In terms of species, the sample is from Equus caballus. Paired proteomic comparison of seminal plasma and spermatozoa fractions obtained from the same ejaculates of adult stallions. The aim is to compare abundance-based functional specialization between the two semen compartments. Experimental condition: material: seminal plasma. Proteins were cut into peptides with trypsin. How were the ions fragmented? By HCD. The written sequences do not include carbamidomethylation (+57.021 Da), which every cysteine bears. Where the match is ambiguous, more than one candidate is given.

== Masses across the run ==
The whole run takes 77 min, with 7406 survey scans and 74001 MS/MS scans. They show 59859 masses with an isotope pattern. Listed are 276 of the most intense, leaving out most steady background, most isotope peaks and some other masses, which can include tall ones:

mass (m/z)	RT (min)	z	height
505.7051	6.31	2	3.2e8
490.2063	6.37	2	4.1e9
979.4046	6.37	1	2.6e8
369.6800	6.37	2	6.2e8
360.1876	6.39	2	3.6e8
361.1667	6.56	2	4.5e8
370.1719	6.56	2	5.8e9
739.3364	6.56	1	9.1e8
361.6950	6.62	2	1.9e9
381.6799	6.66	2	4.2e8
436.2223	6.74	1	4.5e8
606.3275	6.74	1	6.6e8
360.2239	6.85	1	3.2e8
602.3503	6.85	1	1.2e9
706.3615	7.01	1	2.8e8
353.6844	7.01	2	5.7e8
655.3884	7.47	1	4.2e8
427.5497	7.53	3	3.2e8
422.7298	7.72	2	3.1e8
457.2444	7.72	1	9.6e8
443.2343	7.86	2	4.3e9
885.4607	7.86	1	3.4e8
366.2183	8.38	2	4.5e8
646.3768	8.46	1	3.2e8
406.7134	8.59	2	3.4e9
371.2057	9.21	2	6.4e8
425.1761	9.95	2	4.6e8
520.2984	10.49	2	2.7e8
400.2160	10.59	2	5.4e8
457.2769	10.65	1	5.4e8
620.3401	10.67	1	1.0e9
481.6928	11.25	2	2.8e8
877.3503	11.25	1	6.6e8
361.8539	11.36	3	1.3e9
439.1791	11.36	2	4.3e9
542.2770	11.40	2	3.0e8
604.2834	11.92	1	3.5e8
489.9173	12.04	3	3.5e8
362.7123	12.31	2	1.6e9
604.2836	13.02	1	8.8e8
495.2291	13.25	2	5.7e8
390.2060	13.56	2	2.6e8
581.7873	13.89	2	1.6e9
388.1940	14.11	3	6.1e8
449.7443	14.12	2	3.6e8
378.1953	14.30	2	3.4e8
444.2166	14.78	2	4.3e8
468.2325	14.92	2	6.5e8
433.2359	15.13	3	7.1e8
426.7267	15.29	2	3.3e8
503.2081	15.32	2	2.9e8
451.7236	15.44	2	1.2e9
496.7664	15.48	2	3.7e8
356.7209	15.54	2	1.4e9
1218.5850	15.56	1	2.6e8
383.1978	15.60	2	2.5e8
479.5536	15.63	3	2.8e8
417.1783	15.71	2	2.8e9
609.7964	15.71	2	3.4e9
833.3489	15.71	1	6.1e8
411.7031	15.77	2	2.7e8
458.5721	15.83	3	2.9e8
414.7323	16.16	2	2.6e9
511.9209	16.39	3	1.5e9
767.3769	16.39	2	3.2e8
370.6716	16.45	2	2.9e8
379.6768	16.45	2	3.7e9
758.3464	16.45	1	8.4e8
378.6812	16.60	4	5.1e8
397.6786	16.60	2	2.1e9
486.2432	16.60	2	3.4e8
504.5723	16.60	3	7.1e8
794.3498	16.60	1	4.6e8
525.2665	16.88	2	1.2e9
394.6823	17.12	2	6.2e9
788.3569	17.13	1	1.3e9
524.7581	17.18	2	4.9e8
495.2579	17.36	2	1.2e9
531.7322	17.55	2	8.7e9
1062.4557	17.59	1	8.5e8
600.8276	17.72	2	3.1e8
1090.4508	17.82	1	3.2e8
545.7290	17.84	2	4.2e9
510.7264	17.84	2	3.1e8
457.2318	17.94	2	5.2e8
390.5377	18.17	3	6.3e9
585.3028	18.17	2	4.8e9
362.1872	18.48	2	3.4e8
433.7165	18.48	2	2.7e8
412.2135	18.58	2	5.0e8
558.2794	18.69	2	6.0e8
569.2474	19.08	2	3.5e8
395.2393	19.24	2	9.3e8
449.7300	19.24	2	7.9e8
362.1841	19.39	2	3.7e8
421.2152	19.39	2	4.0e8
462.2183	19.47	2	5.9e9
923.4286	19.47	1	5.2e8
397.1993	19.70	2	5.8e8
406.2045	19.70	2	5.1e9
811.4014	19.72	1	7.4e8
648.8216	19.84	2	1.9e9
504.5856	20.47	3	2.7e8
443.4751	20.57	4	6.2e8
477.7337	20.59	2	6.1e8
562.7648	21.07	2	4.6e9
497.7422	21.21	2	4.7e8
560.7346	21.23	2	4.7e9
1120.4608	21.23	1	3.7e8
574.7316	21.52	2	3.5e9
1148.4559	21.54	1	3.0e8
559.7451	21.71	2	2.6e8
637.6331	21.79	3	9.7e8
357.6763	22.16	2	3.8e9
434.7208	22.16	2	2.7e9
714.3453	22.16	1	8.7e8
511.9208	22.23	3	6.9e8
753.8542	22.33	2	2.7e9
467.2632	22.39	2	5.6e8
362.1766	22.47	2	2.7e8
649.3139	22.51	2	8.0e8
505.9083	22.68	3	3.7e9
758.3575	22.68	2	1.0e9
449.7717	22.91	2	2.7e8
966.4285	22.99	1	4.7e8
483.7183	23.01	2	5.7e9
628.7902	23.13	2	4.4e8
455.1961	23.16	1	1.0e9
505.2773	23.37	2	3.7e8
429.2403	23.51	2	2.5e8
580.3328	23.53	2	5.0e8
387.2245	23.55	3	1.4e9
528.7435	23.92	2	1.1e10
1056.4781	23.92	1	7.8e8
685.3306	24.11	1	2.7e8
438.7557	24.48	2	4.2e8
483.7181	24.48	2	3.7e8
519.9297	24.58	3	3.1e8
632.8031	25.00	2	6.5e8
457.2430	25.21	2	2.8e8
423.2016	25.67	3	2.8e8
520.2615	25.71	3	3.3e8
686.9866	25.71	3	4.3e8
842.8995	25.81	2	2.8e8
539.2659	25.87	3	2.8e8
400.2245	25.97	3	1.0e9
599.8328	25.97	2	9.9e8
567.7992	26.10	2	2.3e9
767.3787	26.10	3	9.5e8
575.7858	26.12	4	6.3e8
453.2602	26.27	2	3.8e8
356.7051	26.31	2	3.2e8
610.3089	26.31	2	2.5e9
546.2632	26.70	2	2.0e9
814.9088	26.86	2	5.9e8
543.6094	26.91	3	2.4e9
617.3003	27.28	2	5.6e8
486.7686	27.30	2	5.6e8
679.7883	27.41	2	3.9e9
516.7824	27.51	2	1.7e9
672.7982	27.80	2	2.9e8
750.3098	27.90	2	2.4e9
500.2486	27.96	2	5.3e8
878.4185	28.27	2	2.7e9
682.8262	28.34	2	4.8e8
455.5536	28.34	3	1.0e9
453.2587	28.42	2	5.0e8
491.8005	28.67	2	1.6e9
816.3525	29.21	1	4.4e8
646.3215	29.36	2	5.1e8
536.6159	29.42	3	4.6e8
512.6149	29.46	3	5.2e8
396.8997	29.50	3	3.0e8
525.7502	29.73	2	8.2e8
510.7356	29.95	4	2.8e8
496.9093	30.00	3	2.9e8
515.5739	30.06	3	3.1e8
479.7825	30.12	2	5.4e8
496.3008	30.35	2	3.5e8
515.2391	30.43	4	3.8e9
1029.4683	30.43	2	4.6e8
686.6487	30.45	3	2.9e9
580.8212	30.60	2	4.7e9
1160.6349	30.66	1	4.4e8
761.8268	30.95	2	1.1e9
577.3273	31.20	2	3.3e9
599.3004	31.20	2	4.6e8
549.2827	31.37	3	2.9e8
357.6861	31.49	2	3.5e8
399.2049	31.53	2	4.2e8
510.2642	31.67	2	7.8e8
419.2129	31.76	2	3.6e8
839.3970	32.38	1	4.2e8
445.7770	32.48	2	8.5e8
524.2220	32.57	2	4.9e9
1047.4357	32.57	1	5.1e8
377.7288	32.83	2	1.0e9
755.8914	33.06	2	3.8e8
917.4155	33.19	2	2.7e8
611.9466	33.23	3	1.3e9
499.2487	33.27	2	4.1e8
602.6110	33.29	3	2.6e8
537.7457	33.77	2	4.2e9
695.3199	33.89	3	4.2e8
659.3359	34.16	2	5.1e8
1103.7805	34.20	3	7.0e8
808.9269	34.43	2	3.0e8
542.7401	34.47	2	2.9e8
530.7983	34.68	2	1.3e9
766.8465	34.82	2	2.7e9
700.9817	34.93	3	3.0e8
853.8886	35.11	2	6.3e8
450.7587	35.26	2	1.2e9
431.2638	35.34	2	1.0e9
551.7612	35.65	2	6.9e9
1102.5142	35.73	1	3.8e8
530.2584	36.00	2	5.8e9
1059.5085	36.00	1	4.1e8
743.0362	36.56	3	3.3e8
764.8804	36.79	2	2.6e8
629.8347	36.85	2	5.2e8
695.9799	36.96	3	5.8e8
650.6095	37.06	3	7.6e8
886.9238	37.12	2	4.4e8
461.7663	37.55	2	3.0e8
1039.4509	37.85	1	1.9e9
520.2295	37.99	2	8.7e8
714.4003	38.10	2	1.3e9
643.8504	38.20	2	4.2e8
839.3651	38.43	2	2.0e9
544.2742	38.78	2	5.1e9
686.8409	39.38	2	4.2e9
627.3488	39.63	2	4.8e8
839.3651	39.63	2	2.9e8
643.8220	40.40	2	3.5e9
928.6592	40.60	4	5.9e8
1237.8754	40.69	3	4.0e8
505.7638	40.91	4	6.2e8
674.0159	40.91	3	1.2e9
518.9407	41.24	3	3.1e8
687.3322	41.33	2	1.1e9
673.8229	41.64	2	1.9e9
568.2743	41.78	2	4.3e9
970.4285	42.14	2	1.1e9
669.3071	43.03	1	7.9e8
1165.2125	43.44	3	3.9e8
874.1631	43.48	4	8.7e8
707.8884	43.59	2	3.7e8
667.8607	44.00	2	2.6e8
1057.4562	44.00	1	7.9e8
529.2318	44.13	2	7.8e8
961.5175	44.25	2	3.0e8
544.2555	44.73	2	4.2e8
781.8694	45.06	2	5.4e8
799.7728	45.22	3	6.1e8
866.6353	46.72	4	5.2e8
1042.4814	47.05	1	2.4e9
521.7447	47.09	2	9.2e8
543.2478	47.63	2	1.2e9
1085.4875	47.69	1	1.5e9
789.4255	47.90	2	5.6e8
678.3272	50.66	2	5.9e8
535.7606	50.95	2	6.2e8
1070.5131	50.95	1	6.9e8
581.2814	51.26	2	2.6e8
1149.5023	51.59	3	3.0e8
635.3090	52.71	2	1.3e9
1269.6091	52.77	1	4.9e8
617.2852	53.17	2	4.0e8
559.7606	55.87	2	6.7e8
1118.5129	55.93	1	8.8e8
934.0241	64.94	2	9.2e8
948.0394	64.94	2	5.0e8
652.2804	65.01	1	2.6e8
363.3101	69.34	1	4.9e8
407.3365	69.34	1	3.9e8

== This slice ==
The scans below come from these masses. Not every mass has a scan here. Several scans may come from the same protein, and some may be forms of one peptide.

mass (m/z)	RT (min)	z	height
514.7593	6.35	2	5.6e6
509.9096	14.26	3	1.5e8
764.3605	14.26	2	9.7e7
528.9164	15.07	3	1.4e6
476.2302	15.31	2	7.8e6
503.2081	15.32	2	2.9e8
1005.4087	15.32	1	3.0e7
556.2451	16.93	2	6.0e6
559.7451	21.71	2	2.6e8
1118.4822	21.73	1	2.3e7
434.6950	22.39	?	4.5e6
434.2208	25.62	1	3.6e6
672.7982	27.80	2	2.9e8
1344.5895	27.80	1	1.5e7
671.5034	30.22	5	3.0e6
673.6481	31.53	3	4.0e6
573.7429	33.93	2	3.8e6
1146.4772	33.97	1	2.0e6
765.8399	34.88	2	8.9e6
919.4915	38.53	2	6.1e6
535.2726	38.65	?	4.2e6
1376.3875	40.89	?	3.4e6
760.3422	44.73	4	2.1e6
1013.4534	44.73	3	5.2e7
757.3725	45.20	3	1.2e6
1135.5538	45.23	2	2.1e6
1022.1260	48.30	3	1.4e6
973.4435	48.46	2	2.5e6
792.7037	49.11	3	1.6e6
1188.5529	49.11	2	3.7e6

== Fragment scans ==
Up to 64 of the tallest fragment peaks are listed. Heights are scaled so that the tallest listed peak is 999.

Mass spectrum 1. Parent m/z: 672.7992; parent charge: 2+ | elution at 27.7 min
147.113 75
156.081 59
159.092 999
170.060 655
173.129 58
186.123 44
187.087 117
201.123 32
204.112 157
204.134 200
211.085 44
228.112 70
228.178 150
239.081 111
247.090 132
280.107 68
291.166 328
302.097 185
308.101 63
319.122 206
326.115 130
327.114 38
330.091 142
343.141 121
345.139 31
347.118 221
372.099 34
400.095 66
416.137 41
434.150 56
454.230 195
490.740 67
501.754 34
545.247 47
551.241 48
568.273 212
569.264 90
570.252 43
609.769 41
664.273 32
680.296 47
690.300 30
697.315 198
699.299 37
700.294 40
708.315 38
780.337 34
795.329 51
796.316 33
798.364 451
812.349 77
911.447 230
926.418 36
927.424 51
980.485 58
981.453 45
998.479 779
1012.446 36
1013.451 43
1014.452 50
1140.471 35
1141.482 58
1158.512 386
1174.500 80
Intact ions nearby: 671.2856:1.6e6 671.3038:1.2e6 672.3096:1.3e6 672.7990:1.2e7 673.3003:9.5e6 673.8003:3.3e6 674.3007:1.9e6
Marked peaks:
y1+: 147.113
imm W: 159.092
internal-SL-CO: 173.129
y2-H2O+: 186.123
internal-SL: 201.123
y2+: 204.134
y3+: 291.166
a2+: 319.122
internal-TEN: 345.139
b2+: 347.118
b3-H2O+: 416.137
b3+: 434.150
y4+: 454.230
y9-H2O++: 490.740
y5-NH3+: 551.241
y5+: 568.273
y6-NH3+: 680.296
y6+: 697.315
y7+: 798.364
y8+: 911.447
y9-NH3+: 981.453
y9+: 998.479
y10+: 1158.512
Possible identities: {"WCSLTENYSGK": "secure"}

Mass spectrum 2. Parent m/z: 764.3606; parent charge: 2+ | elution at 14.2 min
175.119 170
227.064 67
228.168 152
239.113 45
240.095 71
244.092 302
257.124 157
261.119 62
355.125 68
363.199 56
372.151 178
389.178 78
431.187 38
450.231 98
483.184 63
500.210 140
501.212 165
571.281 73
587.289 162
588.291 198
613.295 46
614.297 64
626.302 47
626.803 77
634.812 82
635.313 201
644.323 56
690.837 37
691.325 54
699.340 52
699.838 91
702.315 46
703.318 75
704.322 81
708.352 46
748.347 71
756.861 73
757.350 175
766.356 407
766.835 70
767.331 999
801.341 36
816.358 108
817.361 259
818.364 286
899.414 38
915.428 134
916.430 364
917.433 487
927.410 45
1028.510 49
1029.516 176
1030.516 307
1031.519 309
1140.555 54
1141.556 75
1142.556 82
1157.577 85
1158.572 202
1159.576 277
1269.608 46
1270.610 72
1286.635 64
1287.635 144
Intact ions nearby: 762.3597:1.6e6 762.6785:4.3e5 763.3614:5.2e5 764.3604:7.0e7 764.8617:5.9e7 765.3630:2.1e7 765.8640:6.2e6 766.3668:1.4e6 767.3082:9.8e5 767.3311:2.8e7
Marked peaks:
y1+: 175.119
b2-NH3+: 227.064
b2+: 244.092
b3-NH3+: 355.125
y3+: 363.199
b3+: 372.151
y4+: 450.231
b4-NH3+: 483.184
b4+: 500.210
y5+: 587.289
b5+: 613.295
y6+: 702.315
y7+: 816.358
y8+: 915.428
y9+: 1028.510
Possible identities: {"DQQQIVNDHSSTR": "secure"}

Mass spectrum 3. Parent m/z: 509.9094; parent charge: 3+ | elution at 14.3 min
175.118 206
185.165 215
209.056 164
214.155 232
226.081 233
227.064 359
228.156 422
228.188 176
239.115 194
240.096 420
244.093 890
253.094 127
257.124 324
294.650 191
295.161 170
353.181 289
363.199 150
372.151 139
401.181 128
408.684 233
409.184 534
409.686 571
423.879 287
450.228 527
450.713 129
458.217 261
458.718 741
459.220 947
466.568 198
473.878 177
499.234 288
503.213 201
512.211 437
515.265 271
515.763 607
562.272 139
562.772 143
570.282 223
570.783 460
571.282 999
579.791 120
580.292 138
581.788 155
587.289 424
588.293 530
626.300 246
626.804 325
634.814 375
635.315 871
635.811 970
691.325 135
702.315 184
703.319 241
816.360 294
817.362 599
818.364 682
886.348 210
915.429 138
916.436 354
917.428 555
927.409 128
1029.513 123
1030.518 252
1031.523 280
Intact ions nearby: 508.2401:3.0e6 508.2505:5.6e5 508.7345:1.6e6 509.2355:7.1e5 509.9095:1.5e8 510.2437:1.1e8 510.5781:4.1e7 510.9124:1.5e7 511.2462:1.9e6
The same neutral mass as scan 2, in a different charge state and at about the same time. Shared peaks include scan 2's b3+, y1+, y3+, y4+, y5+, y6+, y7+ and y8+.
Marked peaks:
y1+: 175.118
b2-H2O+: 226.081
b2-NH3+: 227.064
b2+: 244.093
y3+: 363.199
b3+: 372.151
y7++: 408.684
y4+: 450.228
y8++: 458.217
y5+: 587.289
y6+: 702.315
y7+: 816.360
y8+: 915.429
Possible identities: {"DQQQIVNDHSSTR": "secure"}

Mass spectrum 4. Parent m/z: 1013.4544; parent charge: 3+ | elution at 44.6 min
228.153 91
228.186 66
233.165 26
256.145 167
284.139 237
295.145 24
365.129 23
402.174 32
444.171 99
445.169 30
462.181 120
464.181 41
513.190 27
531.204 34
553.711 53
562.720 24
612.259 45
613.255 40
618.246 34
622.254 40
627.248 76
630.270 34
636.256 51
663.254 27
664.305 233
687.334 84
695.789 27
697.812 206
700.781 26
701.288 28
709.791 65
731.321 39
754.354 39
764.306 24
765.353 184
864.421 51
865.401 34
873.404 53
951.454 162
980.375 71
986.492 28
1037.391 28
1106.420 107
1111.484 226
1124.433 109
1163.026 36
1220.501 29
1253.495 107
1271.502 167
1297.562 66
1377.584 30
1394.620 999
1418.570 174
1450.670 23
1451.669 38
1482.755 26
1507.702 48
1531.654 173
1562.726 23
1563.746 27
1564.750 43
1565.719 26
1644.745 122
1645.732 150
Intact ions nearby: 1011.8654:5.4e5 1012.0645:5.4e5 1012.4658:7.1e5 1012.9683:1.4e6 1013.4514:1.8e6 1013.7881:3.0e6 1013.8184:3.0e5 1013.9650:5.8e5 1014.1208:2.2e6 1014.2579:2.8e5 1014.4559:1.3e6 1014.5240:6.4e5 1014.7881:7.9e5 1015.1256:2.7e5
Marked peaks:
internal-PW-CO: 256.145
internal-PW: 284.139
internal-FF: 295.145
b3+: 402.174
internal-PWC: 444.171
internal-TCTT: 464.181
internal-PWCS: 531.204
b10-H2O++: 553.711
b10++: 562.720
b11-H2O++: 627.248
internal-PWCSV: 630.270
b11++: 636.256
b5+: 663.254
y5+: 664.305
y11++: 697.812
b12-H2O++: 700.781
b12-H2O++ M+1: 701.288
b12++: 709.791
internal-PWCSVT: 731.321
y12++: 754.354
b6+: 764.306
y6+: 765.353
y7+: 864.421
y8+: 951.454
b8+: 980.375
b9+: 1037.391
b10-H2O+: 1106.420
y9+: 1111.484
b10+: 1124.433
b11-H2O+: 1253.495
b11+: 1271.502
y10+: 1297.562
y11-NH3+: 1377.584
y11+: 1394.620
b12+: 1418.570
y12+: 1507.702
b13+: 1531.654
b14+: 1644.745
Possible identities: {"TYHTCTTDGSFFLIPWCSVTPNYDR": "secure"}

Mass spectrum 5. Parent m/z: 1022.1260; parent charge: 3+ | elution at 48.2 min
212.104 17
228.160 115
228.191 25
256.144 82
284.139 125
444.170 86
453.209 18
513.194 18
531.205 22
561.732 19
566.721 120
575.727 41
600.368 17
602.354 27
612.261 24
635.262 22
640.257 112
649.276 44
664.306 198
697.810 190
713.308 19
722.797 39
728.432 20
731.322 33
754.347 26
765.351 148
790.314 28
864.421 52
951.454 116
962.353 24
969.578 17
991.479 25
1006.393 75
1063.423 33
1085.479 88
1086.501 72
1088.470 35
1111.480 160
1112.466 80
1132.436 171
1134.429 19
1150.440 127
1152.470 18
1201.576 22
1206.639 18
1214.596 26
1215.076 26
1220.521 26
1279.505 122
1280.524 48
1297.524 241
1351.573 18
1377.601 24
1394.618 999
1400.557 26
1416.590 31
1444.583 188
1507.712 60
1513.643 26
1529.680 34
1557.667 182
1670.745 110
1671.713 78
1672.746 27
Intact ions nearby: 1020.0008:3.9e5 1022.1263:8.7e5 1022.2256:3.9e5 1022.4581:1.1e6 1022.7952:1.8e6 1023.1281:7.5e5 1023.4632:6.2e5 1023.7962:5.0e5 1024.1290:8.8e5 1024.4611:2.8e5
Marked peaks:
internal-PN: 212.104
internal-PW-CO: 256.144
internal-PW: 284.139
internal-PWC: 444.170
y3+: 453.209
internal-PWCS: 531.205
b10-H2O++: 566.721
b10++: 575.727
b11-H2O++: 640.257
y10++: 649.276
y5+: 664.306
y11++: 697.810
b12++: 722.797
internal-PWCSVT: 731.322
y12++: 754.347
y6+: 765.351
b6+: 790.314
y7+: 864.421
y8+: 951.454
b8+: 1006.393
b9+: 1063.423
y9+: 1111.480
b10-H2O+: 1132.436
b10+: 1150.440
b11-H2O+: 1279.505
y10-NH3+: 1280.524
b11+: 1297.524
y11-NH3+: 1377.601
y11+: 1394.618
a12+: 1416.590
b12+: 1444.583
y12+: 1507.712
a13+: 1529.680
b13+: 1557.667
b14+: 1670.745
Possible identities: {"[Delta:H(2)C(2)]-TYHTCTTDGSFFLIPWCSVTPNYDR": "uncertain"}

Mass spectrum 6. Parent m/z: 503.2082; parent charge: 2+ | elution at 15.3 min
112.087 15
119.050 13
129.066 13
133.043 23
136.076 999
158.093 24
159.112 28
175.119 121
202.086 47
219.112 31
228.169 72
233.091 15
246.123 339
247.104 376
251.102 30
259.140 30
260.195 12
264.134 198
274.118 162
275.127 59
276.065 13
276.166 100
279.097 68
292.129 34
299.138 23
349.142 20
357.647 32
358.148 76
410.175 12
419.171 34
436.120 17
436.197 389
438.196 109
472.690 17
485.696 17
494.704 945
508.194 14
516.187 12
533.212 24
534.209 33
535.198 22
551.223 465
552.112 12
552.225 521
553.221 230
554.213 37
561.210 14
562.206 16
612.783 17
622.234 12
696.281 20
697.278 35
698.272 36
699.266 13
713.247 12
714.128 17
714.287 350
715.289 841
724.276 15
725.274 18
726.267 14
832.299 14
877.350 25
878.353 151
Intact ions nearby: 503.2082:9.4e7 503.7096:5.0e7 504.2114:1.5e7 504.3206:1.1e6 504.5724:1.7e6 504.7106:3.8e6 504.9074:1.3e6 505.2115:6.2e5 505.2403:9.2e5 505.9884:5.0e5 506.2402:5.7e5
Marked peaks:
imm R-NH3: 112.087
imm C(cam): 133.043
imm Y: 136.076
y1-NH3+: 158.093
y1+: 175.119
internal-YD-CO: 251.102
y2-NH3+: 259.140
a2+: 264.134
b2-H2O+: 274.118
internal-DC: 276.065
y2+: 276.166
internal-YD: 279.097
b2+: 292.129
y5++: 357.647
y3-NH3+: 419.171
y3+: 436.197
y4-H2O+: 533.212
y4+: 551.223
y5-H2O+: 696.281
y5+: 714.287
y6+: 877.350
Possible identities: {"QYYDCTR": "secure"}

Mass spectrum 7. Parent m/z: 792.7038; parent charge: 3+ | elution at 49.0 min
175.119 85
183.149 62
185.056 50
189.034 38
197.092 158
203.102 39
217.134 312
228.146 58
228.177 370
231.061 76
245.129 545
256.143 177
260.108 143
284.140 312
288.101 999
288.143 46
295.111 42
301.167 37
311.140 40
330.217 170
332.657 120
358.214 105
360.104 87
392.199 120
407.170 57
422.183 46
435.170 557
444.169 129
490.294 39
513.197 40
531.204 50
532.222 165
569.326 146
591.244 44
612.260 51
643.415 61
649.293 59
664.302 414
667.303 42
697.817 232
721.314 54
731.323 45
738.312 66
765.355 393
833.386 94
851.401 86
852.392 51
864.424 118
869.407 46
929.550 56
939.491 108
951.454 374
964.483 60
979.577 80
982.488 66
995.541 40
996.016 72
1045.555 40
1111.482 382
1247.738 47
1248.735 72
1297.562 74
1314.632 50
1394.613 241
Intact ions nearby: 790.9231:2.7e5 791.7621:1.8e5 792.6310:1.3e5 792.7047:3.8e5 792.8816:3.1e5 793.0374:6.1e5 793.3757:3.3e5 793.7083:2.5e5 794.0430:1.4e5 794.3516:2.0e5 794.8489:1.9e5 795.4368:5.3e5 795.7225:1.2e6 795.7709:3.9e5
Relative to scan 4, this peptide measures about 662.25 Da lighter. Recurring here: scan 4's y5+, y6+, y7+, y8+, y9+, y10+, y11+ and y11++. Shifted by that mass: that scan's b13+ to 869.407 (b8+ here), b14+ to 982.488 (b9+ here).
Marked peaks:
y1+: 175.119
b2+: 203.102
y5++: 332.657
b5-H2O+: 444.169
internal-PWCS: 531.204
b6-H2O+: 591.244
y10++: 649.293
y5+: 664.302
y11++: 697.817
internal-PWCSVT: 731.323
b7-H2O+: 738.312
y6+: 765.355
b8-H2O+: 851.401
y7+: 864.424
b8+: 869.407
y8+: 951.454
b9-H2O+: 964.483
b9+: 982.488
y9+: 1111.482
y10+: 1297.562
y11+: 1394.613
Possible identities: {"TTDGSFFLIPWCSVTPNYDR": "secure"}

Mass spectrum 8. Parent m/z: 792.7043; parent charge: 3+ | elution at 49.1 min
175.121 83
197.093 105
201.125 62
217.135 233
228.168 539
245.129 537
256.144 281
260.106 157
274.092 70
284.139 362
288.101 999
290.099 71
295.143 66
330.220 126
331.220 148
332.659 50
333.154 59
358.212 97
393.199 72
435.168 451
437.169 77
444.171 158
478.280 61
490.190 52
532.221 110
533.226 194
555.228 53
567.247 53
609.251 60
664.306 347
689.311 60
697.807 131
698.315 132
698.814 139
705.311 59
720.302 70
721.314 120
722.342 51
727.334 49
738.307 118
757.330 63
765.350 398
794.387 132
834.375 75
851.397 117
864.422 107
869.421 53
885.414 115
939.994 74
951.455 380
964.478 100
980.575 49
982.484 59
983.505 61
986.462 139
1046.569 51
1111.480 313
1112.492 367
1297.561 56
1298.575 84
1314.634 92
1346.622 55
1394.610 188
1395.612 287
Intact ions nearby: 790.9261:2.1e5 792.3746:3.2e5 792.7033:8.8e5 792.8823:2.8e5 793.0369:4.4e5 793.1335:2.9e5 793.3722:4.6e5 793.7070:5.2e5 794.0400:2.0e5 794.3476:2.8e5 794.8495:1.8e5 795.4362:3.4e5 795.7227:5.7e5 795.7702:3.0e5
Same precursor as scan 7 and at about the same time. Recurring here: that scan's y5++, y6+, y7+, y8+, y9+, y10+, y11+ and y11++.
Marked peaks:
y1+: 175.121
y5++: 332.659
b5-H2O+: 444.171
internal-PNYD: 490.190
y4+: 567.247
b6+: 609.251
y5+: 664.306
y11++: 697.807
y11++ M+1: 698.315
y11++ M+2: 698.814
b7-H2O+: 738.307
y6+: 765.350
b8-H2O+: 851.397
y7+: 864.422
y8+: 951.455
b9-H2O+: 964.478
b9+: 982.484
y9+: 1111.480
y9+ M+1: 1112.492
y10+: 1297.561
y10+ M+1: 1298.575
y11+: 1394.610
y11+ M+1: 1395.612
Possible identities: {"TTDGSFFLIPWCSVTPNYDR": "secure"}

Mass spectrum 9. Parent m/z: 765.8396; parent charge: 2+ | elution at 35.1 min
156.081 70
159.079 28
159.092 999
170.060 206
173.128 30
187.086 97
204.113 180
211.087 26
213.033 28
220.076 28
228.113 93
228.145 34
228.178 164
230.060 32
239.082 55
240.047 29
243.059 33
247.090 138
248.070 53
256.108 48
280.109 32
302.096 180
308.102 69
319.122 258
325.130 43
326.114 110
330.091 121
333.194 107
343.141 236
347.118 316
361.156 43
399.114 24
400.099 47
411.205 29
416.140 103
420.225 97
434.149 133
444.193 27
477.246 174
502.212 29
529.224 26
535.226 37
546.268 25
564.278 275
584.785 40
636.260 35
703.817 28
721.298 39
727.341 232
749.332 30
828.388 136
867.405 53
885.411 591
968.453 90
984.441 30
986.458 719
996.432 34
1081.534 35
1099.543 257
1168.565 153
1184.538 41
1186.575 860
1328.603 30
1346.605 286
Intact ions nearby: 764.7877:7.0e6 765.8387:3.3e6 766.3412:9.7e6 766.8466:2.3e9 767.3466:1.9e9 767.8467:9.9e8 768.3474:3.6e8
Against scan 1, this peptide measures about 186.08 Da heavier. Recurring here: scan 1's b2+ and b3+. Shifted by that mass: that scan's y1+ to 333.194 (y2+ here), y3+ to 477.246 (y4+ here), y7+ to 984.441 (y8+ here).
Marked peaks:
imm W: 159.092
y1-H2O+: 187.086
a2+: 319.122
y2+: 333.194
internal-CSL-H2O: 343.141
b2+: 347.118
internal-CSL: 361.156
b3-H2O+: 416.140
b3+: 434.149
y4+: 477.246
b4-H2O+: 529.224
y8+: 984.441
Possible identities: {"WCSLTENYSGKW": "favoured"}

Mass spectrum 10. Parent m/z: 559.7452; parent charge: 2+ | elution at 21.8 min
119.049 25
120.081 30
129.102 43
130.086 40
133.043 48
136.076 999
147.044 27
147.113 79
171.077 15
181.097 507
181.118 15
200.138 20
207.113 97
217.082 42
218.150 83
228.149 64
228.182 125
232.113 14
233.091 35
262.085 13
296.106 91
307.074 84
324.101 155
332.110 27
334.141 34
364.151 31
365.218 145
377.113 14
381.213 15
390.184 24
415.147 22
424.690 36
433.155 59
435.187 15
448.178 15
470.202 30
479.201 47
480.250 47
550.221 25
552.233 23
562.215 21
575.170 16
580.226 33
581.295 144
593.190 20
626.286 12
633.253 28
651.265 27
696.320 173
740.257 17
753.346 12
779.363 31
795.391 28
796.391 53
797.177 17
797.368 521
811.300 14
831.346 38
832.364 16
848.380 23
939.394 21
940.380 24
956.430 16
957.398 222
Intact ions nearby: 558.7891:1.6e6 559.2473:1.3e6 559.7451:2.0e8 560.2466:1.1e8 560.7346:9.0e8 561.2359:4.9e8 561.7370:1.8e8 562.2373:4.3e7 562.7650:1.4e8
Marked peaks:
y1-H2O+: 129.102
y1-NH3+: 130.086
imm C(cam): 133.043
imm Y: 136.076
y1+: 147.113
y2-H2O+: 200.138
y2+: 218.150
a2+: 296.106
b2+: 324.101
y3+: 381.213
y6+: 696.320
y7+: 795.391
Possible identities: {"YCVAEDYAK": "secure"}
Likely also present: YCTDTDFAK [z=2] - y3+ 365.218, y5+ 581.295, y7+ 797.368, y8+ 957.398

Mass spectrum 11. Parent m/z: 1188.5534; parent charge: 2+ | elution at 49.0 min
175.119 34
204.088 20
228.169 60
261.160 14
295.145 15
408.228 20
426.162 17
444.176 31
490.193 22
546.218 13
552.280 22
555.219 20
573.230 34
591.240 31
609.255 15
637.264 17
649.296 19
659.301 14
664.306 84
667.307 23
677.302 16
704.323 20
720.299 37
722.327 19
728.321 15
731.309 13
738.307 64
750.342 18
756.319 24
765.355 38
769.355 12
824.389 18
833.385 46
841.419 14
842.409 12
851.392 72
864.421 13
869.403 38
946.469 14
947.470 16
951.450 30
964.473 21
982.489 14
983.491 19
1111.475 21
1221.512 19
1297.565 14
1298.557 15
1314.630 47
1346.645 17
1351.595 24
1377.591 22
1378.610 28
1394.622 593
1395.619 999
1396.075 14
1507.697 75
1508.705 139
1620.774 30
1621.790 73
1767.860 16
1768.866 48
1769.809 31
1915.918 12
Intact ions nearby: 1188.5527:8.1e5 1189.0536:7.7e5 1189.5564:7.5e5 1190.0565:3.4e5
Same neutral mass as scan 8, in a different charge state and at about the same time. The peaks in common include scan 8's y1+, y5+, y6+, y7+, y8+, y9+, y10+ and y11+.
Marked peaks:
y1+: 175.119
internal-FFL: 408.228
b5-H2O+: 444.176
internal-PNYD: 490.193
b6-H2O+: 591.240
b6+: 609.255
y10++: 649.296
y5+: 664.306
a7+: 728.321
b7-H2O+: 738.307
b7+: 756.319
y6+: 765.355
b8-H2O+: 851.392
y7+: 864.421
b8+: 869.403
y8+: 951.450
b9-H2O+: 964.473
b9+: 982.489
y9+: 1111.475
y10+: 1297.565
y10+ M+1: 1298.557
y11-NH3+: 1377.591
y11+: 1394.622
y11+ M+1: 1395.619
y12+: 1507.697
y13+: 1620.774
y14+: 1767.860
Possible identities: {"TTDGSFFLIPWCSVTPNYDR": "secure"}

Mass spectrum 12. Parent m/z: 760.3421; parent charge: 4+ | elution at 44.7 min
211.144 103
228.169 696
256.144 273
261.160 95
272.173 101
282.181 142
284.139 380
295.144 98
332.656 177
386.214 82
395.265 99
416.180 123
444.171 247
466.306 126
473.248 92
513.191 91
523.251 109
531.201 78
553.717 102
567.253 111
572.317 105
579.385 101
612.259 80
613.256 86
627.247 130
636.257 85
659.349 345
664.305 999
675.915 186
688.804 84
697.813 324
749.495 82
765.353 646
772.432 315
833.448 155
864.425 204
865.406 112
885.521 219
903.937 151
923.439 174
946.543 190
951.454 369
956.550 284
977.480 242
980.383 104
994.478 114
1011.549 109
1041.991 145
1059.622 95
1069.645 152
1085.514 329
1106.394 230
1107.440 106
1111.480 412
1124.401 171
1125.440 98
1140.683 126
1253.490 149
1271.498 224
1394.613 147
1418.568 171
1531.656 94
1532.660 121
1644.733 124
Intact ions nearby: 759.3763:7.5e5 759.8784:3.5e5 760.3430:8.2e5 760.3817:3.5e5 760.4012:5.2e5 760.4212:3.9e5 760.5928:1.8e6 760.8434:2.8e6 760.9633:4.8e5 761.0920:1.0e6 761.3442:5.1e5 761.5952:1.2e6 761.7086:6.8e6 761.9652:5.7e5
The same neutral mass as scan 4, at another charge and at about the same time. Recurring here: scan 4's b14+, y5+, y6+, y7+, y8+, y9+, y11+ and y11++.
Marked peaks:
y5++: 332.656
internal-PWC: 444.171
internal-PWCS: 531.201
b10-H2O++: 553.717
y4+: 567.253
b11-H2O++: 627.247
b11++: 636.257
y5+: 664.305
y11-H2O++: 688.804
y11++: 697.813
y6+: 765.353
y7+: 864.425
y8+: 951.454
b8+: 980.383
y9+: 1111.480
b11-H2O+: 1253.490
b11+: 1271.498
y11+: 1394.613
b12+: 1418.568
b13+: 1531.656
b13+ M+1: 1532.660
b14+: 1644.733
Possible identities: {"TYHTCTTDGSFFLIPWCSVTPNYDR": "probable"}

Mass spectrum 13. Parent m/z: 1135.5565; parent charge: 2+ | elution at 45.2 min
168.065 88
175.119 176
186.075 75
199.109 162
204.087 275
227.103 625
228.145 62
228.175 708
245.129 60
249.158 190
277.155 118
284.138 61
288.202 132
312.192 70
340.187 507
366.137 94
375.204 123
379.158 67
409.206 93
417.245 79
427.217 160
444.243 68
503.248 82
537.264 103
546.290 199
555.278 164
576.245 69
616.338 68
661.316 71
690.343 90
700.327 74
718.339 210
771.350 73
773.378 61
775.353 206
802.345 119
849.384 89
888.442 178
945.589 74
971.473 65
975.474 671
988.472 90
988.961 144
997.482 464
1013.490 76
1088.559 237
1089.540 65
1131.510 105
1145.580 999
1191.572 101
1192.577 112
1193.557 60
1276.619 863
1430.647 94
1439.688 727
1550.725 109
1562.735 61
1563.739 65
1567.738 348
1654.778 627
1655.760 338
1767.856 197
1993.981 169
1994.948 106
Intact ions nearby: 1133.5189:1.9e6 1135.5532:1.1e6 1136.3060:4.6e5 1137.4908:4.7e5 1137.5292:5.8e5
Marked peaks:
y1+: 175.119
internal-PE-CO: 199.109
internal-PE: 227.103
a2+: 249.158
b2+: 277.155
y2+: 288.202
internal-PEL: 340.187
y3+: 417.245
internal-PELS: 427.217
b4+: 503.248
y4+: 546.290
internal-PELSQ: 555.278
b5+: 616.338
y5+: 661.316
internal-PELSQY: 718.339
y6+: 775.353
y7+: 888.442
y8+: 975.474
y17-H2O++: 988.472
y17-NH3++: 988.961
y17++: 997.482
y9+: 1088.559
y10+: 1145.580
y11+: 1276.619
y12+: 1439.688
y13-NH3+: 1550.725
y13+: 1567.738
y14+: 1654.778
y15+: 1767.856
Possible identities: {"LYPELSQYMGLSLNDEEIR": "secure"}

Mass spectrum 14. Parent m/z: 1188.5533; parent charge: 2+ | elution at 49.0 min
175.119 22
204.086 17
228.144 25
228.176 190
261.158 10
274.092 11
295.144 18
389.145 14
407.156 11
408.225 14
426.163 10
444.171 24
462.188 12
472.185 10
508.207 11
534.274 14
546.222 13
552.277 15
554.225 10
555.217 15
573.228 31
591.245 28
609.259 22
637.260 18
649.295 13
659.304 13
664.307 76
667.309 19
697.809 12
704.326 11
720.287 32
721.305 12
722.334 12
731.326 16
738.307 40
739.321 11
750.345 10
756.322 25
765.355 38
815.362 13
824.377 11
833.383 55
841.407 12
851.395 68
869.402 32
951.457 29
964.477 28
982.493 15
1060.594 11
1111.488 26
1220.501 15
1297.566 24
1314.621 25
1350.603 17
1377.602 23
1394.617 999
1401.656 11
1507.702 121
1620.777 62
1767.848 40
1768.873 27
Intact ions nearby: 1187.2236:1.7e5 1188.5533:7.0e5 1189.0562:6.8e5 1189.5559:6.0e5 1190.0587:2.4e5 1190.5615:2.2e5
Same precursor as scan 11 and at about the same time. Recurring here: scan 11's y8+, y9+, y10+, y10++, y11+, y12+, y13+ and y14+.
Marked peaks:
y1+: 175.119
internal-FL: 261.158
internal-FF: 295.144
internal-DGSF: 407.156
b5-H2O+: 444.171
b5+: 462.188
b6-H2O+: 591.245
b6+: 609.259
y10++: 649.295
y5+: 664.307
y11++: 697.809
b7-H2O+: 738.307
b7+: 756.322
y6+: 765.355
a8+: 841.407
b8-H2O+: 851.395
b8+: 869.402
y8+: 951.457
b9-H2O+: 964.477
b9+: 982.493
y9+: 1111.488
y10+: 1297.566
y11-NH3+: 1377.602
y11+: 1394.617
y12+: 1507.702
y13+: 1620.777
y14+: 1767.848
Possible identities: {"TTDGSFFLIPWCSVTPNYDR": "secure"}

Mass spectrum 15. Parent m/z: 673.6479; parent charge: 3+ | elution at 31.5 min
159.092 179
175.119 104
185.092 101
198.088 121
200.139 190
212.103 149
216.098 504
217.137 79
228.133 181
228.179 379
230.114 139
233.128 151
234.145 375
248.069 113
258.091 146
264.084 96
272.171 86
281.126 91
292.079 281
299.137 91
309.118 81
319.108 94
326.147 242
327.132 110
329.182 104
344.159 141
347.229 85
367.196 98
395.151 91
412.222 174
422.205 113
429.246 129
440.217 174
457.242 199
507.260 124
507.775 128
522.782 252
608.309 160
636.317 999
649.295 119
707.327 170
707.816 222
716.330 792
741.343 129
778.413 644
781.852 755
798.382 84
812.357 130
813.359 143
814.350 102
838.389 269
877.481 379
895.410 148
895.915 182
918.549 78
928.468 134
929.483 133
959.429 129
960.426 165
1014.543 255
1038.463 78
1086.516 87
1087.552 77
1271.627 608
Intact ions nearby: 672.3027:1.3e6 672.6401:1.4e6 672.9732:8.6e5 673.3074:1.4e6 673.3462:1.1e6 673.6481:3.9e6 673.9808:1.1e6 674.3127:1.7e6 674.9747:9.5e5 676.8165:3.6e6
Marked peaks:
internal-TN-H2O: 198.088
internal-NI-CO: 200.139
b3-H2O+: 212.103
internal-TN: 216.098
internal-NI: 228.133
b3+: 230.114
y2+: 234.145
internal-CP: 258.091
internal-MC-CO: 264.084
internal-MC: 292.079
b4-H2O+: 326.147
b4-NH3+: 327.132
internal-TNI: 329.182
b4+: 344.159
y3+: 347.229
internal-PCH: 395.151
a5+: 429.246
b5-NH3+: 440.217
b5+: 457.242
y4+: 507.260
y9++: 507.775
y5+: 608.309
y11++: 636.317
y12-H2O++: 707.327
y12-NH3++: 707.816
y12++: 716.330
y7+: 778.413
y13++: 781.852
y14++: 838.389
y8+: 877.481
y15++: 895.410
y15++ M+1: 895.915
y9+: 1014.543
y11+: 1271.627
Possible identities: {"GATNIMCPCHVGLTCISK": "secure"}

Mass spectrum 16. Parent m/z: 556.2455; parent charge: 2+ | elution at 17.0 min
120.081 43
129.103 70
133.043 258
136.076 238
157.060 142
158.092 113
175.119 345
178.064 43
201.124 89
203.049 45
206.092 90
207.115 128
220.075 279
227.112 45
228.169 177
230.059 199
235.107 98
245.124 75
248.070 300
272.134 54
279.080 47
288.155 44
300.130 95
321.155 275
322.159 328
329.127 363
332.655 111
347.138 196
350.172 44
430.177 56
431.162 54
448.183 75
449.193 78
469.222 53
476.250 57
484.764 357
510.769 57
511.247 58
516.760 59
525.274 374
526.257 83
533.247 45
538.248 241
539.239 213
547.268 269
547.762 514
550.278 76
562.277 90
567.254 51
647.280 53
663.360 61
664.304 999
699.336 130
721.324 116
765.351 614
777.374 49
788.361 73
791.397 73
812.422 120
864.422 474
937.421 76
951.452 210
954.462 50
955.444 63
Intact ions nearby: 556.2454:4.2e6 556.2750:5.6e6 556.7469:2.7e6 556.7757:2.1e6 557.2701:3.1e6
Relative to scan 7, the neutral mass is about 1264.61 Da lighter. Recurring here: scan 7's y1+, y5+, y5++, y6+, y7+ and y8+.
Marked peaks:
a1+: 133.043
imm Y: 136.076
y1-NH3+: 158.092
y1+: 175.119
internal-VT: 201.124
a2+: 220.075
b2-H2O+: 230.059
b2+: 248.070
y2-H2O+: 272.134
internal-SVT: 288.155
b3-H2O+: 329.127
y5++: 332.655
b3+: 347.138
b4-H2O+: 430.177
b4+: 448.183
y4+: 567.254
y5-NH3+: 647.280
y5+: 664.304
y6+: 765.351
y7+: 864.422
y8+: 951.452
Possible identities: {"CSVTPNYDR": "secure"}

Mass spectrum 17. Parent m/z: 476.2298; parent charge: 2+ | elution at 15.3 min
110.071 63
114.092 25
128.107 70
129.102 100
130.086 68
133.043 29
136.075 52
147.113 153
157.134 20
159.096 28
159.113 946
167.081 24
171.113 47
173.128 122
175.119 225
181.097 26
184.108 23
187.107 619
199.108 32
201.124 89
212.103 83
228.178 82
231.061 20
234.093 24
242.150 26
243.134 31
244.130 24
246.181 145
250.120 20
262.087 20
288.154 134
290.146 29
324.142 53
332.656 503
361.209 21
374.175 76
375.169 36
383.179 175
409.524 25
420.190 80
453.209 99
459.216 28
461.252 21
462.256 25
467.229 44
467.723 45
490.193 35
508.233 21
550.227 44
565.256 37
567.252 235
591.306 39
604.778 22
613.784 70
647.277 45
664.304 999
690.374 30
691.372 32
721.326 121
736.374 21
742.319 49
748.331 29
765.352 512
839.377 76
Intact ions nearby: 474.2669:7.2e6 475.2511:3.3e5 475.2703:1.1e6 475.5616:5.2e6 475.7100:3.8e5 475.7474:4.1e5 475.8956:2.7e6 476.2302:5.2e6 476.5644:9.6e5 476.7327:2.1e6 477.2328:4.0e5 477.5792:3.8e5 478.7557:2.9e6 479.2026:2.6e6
Relative to scan 16, the neutral mass is about 160.03 Da lighter. The peaks in common include scan 16's y1+, y4+, y5+, y5++ and y6+. Shifted by that mass: that scan's b3+ to 187.107 (b2+ here), b4+ to 288.154 (b3+ here).
Marked peaks:
imm Y: 136.075
a2+: 159.113
internal-TP-CO: 171.113
internal-VT-CO: 173.128
y1+: 175.119
internal-TP-H2O: 181.097
internal-PN-CO: 184.108
b2+: 187.107
internal-TP: 199.108
internal-VT: 201.124
internal-PN: 212.103
b3+: 288.154
y2+: 290.146
y5-NH3++: 324.142
y5++: 332.656
y6-H2O++: 374.175
internal-PNY: 375.169
y6++: 383.179
y3+: 453.209
precursor-H2O++: 467.229
internal-PNYD: 490.193
y4-NH3+: 550.227
y4+: 567.252
y5-NH3+: 647.277
y5+: 664.304
y6-NH3+: 748.331
y6+: 765.352
Possible identities: {"SVTPNYDR": "secure"}

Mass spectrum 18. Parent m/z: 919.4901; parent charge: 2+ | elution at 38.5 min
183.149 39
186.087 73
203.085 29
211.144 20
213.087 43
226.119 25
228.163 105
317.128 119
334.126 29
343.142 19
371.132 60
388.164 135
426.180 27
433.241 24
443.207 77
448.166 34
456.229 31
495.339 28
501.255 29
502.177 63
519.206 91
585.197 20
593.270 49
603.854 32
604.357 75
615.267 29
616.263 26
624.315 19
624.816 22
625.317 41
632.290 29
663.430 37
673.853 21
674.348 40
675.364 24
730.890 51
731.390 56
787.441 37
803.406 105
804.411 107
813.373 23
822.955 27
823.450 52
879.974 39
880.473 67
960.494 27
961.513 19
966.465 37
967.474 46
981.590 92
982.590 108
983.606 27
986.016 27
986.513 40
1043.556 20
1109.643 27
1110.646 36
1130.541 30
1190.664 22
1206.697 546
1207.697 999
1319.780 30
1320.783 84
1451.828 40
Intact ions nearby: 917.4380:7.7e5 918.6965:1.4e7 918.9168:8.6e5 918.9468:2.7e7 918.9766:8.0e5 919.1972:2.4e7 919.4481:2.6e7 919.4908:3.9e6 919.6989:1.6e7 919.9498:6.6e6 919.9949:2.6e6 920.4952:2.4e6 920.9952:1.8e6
Marked peaks:
b2+: 186.087
internal-PGA: 226.119
b3+: 317.128
internal-MAM: 334.126
b4+: 388.164
internal-NMAM: 448.166
b5-NH3+: 502.177
b5+: 519.206
y12++: 603.854
b6-NH3+: 615.267
b6+: 632.290
y9+: 981.590
y9+ M+1: 982.590
y11+: 1109.643
y11+ M+1: 1110.646
y12+: 1206.697
y13+: 1319.780
Possible identities: {"ANMAMIPGAPIQGQLVAR": "probable"}

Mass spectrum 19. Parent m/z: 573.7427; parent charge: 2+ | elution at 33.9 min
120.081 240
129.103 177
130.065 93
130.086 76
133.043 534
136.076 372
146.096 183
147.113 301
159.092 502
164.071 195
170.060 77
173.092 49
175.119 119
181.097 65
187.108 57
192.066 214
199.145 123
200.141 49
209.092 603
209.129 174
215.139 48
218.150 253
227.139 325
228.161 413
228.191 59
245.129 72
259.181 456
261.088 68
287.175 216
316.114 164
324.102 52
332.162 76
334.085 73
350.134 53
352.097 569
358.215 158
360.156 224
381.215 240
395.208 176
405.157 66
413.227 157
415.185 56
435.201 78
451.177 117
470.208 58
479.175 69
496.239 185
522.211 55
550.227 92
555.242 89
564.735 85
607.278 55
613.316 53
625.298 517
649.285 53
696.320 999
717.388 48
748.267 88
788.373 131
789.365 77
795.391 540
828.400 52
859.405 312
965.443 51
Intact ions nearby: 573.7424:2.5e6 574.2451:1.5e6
Relative to scan 10, this peptide measures about 28.00 Da heavier. Shared peaks include scan 10's y1+, y2+, y3+, y6+ and y7+. Shifted by that mass: scan 10's b2+ to 352.097.
Marked peaks:
y1-H2O+: 129.103
y1-NH3+: 130.086
imm C(cam): 133.043
imm Y: 136.076
y1+: 147.113
a1+: 164.071
b1+: 192.066
y2-H2O+: 200.141
y2+: 218.150
internal-AED: 316.114
a2+: 324.102
b2-H2O+: 334.085
internal-DYA: 350.134
b2+: 352.097
y3+: 381.215
internal-VAED: 415.185
internal-AEDY: 479.175
y4+: 496.239
precursor-H2O++: 564.735
y5-H2O+: 607.278
y6+: 696.320
b6-H2O+: 748.267
y7+: 795.391
Possible identities: {"[Formyl]-YCVAEDYAK": "probable"}

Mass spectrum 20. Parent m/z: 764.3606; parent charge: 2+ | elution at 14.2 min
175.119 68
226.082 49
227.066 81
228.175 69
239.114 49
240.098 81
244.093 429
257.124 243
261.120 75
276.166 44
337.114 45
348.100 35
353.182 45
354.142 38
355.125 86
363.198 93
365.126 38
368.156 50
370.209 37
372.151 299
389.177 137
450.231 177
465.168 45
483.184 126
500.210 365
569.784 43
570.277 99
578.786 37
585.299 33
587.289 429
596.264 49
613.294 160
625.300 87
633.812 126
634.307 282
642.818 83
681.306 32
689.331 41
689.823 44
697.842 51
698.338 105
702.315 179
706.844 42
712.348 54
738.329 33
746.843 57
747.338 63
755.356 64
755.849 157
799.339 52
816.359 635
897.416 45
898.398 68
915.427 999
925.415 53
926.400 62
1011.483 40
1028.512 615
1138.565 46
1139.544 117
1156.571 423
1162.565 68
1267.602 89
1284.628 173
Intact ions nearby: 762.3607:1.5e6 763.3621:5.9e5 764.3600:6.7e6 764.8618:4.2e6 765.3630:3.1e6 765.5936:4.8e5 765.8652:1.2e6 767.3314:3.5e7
The same precursor as scan 2 and at about the same time. Recurring here: that scan's y1+, y3+, y4+, y5+, y6+, y7+, y8+ and y9+.
Marked peaks:
y1+: 175.119
b2-H2O+: 226.082
b2-NH3+: 227.066
b2+: 244.093
internal-QQ: 257.124
y2+: 276.166
b3-H2O+: 354.142
b3-NH3+: 355.125
y3+: 363.198
internal-QQI: 370.209
b3+: 372.151
y4+: 450.231
b4-NH3+: 483.184
b4+: 500.210
y10-H2O++: 569.784
y10-NH3++: 570.277
y10++: 578.786
a5+: 585.299
y5+: 587.289
b5-NH3+: 596.264
b5+: 613.294
y11-H2O++: 633.812
y11-NH3++: 634.307
y11++: 642.818
y12-H2O++: 697.842
y12-NH3++: 698.338
y6+: 702.315
y12++: 706.844
precursor-H2O++: 755.356
precursor-NH3++: 755.849
y7-NH3+: 799.339
y7+: 816.359
y8-H2O+: 897.416
y8-NH3+: 898.398
y8+: 915.427
y9-NH3+: 1011.483
y9+: 1028.512
y10-H2O+: 1138.565
y10-NH3+: 1139.544
y10+: 1156.571
y11-NH3+: 1267.602
y11+: 1284.628
Possible identities: {"DQQQIVNDHSSTR": "secure"}

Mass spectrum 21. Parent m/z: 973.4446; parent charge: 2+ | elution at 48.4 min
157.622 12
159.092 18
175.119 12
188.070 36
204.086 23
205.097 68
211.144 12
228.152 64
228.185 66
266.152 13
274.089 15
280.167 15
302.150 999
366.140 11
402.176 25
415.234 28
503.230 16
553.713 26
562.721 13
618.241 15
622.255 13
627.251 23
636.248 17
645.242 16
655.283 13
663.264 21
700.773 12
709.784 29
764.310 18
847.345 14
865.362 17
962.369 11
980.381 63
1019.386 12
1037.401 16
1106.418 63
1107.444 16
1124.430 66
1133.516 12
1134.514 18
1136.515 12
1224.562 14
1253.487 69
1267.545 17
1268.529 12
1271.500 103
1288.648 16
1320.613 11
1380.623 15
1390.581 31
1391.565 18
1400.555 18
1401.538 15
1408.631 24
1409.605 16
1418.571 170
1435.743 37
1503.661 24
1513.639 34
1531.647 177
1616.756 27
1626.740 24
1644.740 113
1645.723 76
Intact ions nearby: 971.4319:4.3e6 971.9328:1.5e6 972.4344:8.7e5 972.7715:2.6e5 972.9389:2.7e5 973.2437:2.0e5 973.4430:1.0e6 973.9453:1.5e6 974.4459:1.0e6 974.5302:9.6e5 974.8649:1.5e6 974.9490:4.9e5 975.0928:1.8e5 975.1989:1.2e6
Compared with scan 12, the neutral mass is about 1092.46 Da lighter. Shared peaks include that scan's b8+, b11+, b11++, b12+, b13+ and b14+. Moved by the same mass: that scan's y11+ to 302.150 (y2+ here).
Marked peaks:
imm W: 159.092
y1+: 205.097
internal-IP: 211.144
y2+: 302.150
b3+: 402.176
y3+: 415.234
b4+: 503.230
b10-H2O++: 553.713
b10++: 562.721
b11-H2O++: 627.251
b11++: 636.248
b5-H2O+: 645.242
b5+: 663.264
b12-H2O++: 700.773
b12++: 709.784
b6+: 764.310
b7-H2O+: 847.345
b7+: 865.362
b8-H2O+: 962.369
b8+: 980.381
b9-H2O+: 1019.386
b9+: 1037.401
b10-H2O+: 1106.418
b10+: 1124.430
b11-H2O+: 1253.487
b11+: 1271.500
a12+: 1390.581
b12-H2O+: 1400.555
b12+: 1418.571
a13+: 1503.661
b13-H2O+: 1513.639
b13+: 1531.647
b14-H2O+: 1626.740
b14+: 1644.740
Possible identities: {"TYHTCTTDGSFFLIPW": "secure"}

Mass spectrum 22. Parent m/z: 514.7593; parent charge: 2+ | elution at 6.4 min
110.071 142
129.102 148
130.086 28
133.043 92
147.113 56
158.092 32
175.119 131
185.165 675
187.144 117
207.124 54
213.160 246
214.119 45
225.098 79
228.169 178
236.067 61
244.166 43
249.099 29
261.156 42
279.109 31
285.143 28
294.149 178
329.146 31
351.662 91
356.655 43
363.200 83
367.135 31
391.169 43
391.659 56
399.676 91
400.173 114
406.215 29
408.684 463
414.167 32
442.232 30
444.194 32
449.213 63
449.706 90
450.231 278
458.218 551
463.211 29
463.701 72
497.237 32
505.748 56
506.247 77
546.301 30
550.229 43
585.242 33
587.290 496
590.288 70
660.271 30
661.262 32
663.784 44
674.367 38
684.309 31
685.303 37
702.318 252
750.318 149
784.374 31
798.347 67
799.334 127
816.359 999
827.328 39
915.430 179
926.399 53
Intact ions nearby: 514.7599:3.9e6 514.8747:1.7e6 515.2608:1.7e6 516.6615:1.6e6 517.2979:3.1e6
Against scan 3, the neutral mass is about 499.20 Da lighter. The peaks in common include that scan's y3+, y4+, y5+, y6+, y7+, y7++, y8+ and y8++.
Marked peaks:
imm H: 110.071
y1-NH3+: 158.092
y1+: 175.119
a2+: 185.165
b2+: 213.160
internal-VN: 214.119
internal-HS: 225.098
y5-H2O++: 285.143
y5++: 294.149
internal-VND: 329.146
y6++: 351.662
y3+: 363.200
internal-NDH: 367.135
y7-H2O++: 399.676
y7-NH3++: 400.173
y7++: 408.684
b4+: 442.232
y8-H2O++: 449.213
y8-NH3++: 449.706
y4+: 450.231
y8++: 458.218
precursor-NH3++: 506.247
y5+: 587.290
y6-H2O+: 684.309
y6+: 702.318
y7-H2O+: 798.347
y7-NH3+: 799.334
y7+: 816.359
y8+: 915.430
Possible identities: {"IVNDHSSTR": "secure"}

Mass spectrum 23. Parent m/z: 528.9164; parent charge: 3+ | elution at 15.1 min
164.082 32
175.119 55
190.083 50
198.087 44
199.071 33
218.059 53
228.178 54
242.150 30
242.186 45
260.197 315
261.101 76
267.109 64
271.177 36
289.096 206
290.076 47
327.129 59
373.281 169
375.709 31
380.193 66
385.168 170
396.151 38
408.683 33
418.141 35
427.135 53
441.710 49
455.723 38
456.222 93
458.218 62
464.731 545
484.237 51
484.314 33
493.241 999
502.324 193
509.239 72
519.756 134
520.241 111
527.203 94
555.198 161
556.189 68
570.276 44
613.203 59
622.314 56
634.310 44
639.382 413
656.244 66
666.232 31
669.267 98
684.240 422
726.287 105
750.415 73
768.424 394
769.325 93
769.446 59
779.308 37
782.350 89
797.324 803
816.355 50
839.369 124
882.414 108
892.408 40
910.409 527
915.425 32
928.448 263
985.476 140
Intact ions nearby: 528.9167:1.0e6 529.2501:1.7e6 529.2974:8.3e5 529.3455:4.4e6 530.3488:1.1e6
Marked peaks: no assignments
Possible identities: unidentified

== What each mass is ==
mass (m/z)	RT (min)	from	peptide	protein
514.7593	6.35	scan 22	IVNDHSSTR	spneu
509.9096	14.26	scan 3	DQQQIVNDHSSTR	spneu
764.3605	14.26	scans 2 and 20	DQQQIVNDHSSTR	spneu
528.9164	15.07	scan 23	unknown	-
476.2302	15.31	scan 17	SVTPNYDR	spneu
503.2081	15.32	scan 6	QYYDCTR	spneu
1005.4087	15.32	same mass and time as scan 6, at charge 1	QYYDCTR	spneu
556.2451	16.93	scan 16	CSVTPNYDR	spneu
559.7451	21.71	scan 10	YCVAEDYAK	spneu
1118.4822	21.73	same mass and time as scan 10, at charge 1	YCVAEDYAK	spneu
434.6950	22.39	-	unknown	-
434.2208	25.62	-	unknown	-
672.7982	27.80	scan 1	WCSLTENYSGK	spneu
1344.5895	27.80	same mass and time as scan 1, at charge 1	WCSLTENYSGK	spneu
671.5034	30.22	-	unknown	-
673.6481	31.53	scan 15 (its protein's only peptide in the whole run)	GATNIMCPCHVGLTCISK	CLPSL2 (rests on one peptide)
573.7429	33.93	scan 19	[Formyl]-YCVAEDYAK	spneu
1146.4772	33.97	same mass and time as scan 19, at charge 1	[Formyl]-YCVAEDYAK	spneu
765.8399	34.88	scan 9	WCSLTENYSGKW (uncertain)	spneu, if the peptide is right
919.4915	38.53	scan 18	ANMAMIPGAPIQGQLVAR	SDCBP
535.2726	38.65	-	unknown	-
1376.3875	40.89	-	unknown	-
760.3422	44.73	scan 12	TYHTCTTDGSFFLIPWCSVTPNYDR	spneu
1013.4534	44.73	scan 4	TYHTCTTDGSFFLIPWCSVTPNYDR	spneu
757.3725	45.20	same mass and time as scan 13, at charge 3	LYPELSQYMGLSLNDEEIR	SDCBP
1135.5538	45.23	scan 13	LYPELSQYMGLSLNDEEIR	SDCBP
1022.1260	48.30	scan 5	[Delta:H(2)C(2)]-TYHTCTTDGSFFLIPWCSVTPNYDR (only a guess)	spneu, if the peptide is right
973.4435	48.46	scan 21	TYHTCTTDGSFFLIPW	spneu
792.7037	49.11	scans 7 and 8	TTDGSFFLIPWCSVTPNYDR	spneu
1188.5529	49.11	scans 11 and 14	TTDGSFFLIPWCSVTPNYDR	spneu

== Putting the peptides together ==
- Scans 1, 2, 3, 4, 6, 7, 8, 10, 11, 12, 14, 16, 17, 19, 20, 21 and 22: 10 peptides of Seminal plasma protein 2 (spneu, Q70GG4). These scans cover residues 26-38, 54-60, 67-77, 80-88 and 99-123 of its 158 residues. Scans 5 and 9 may belong here too.
- Scans 13 and 18: 2 peptides of Syndecan binding protein (SDCBP, A0A9L0T830). These scans cover residues 89-125 of its 338 residues.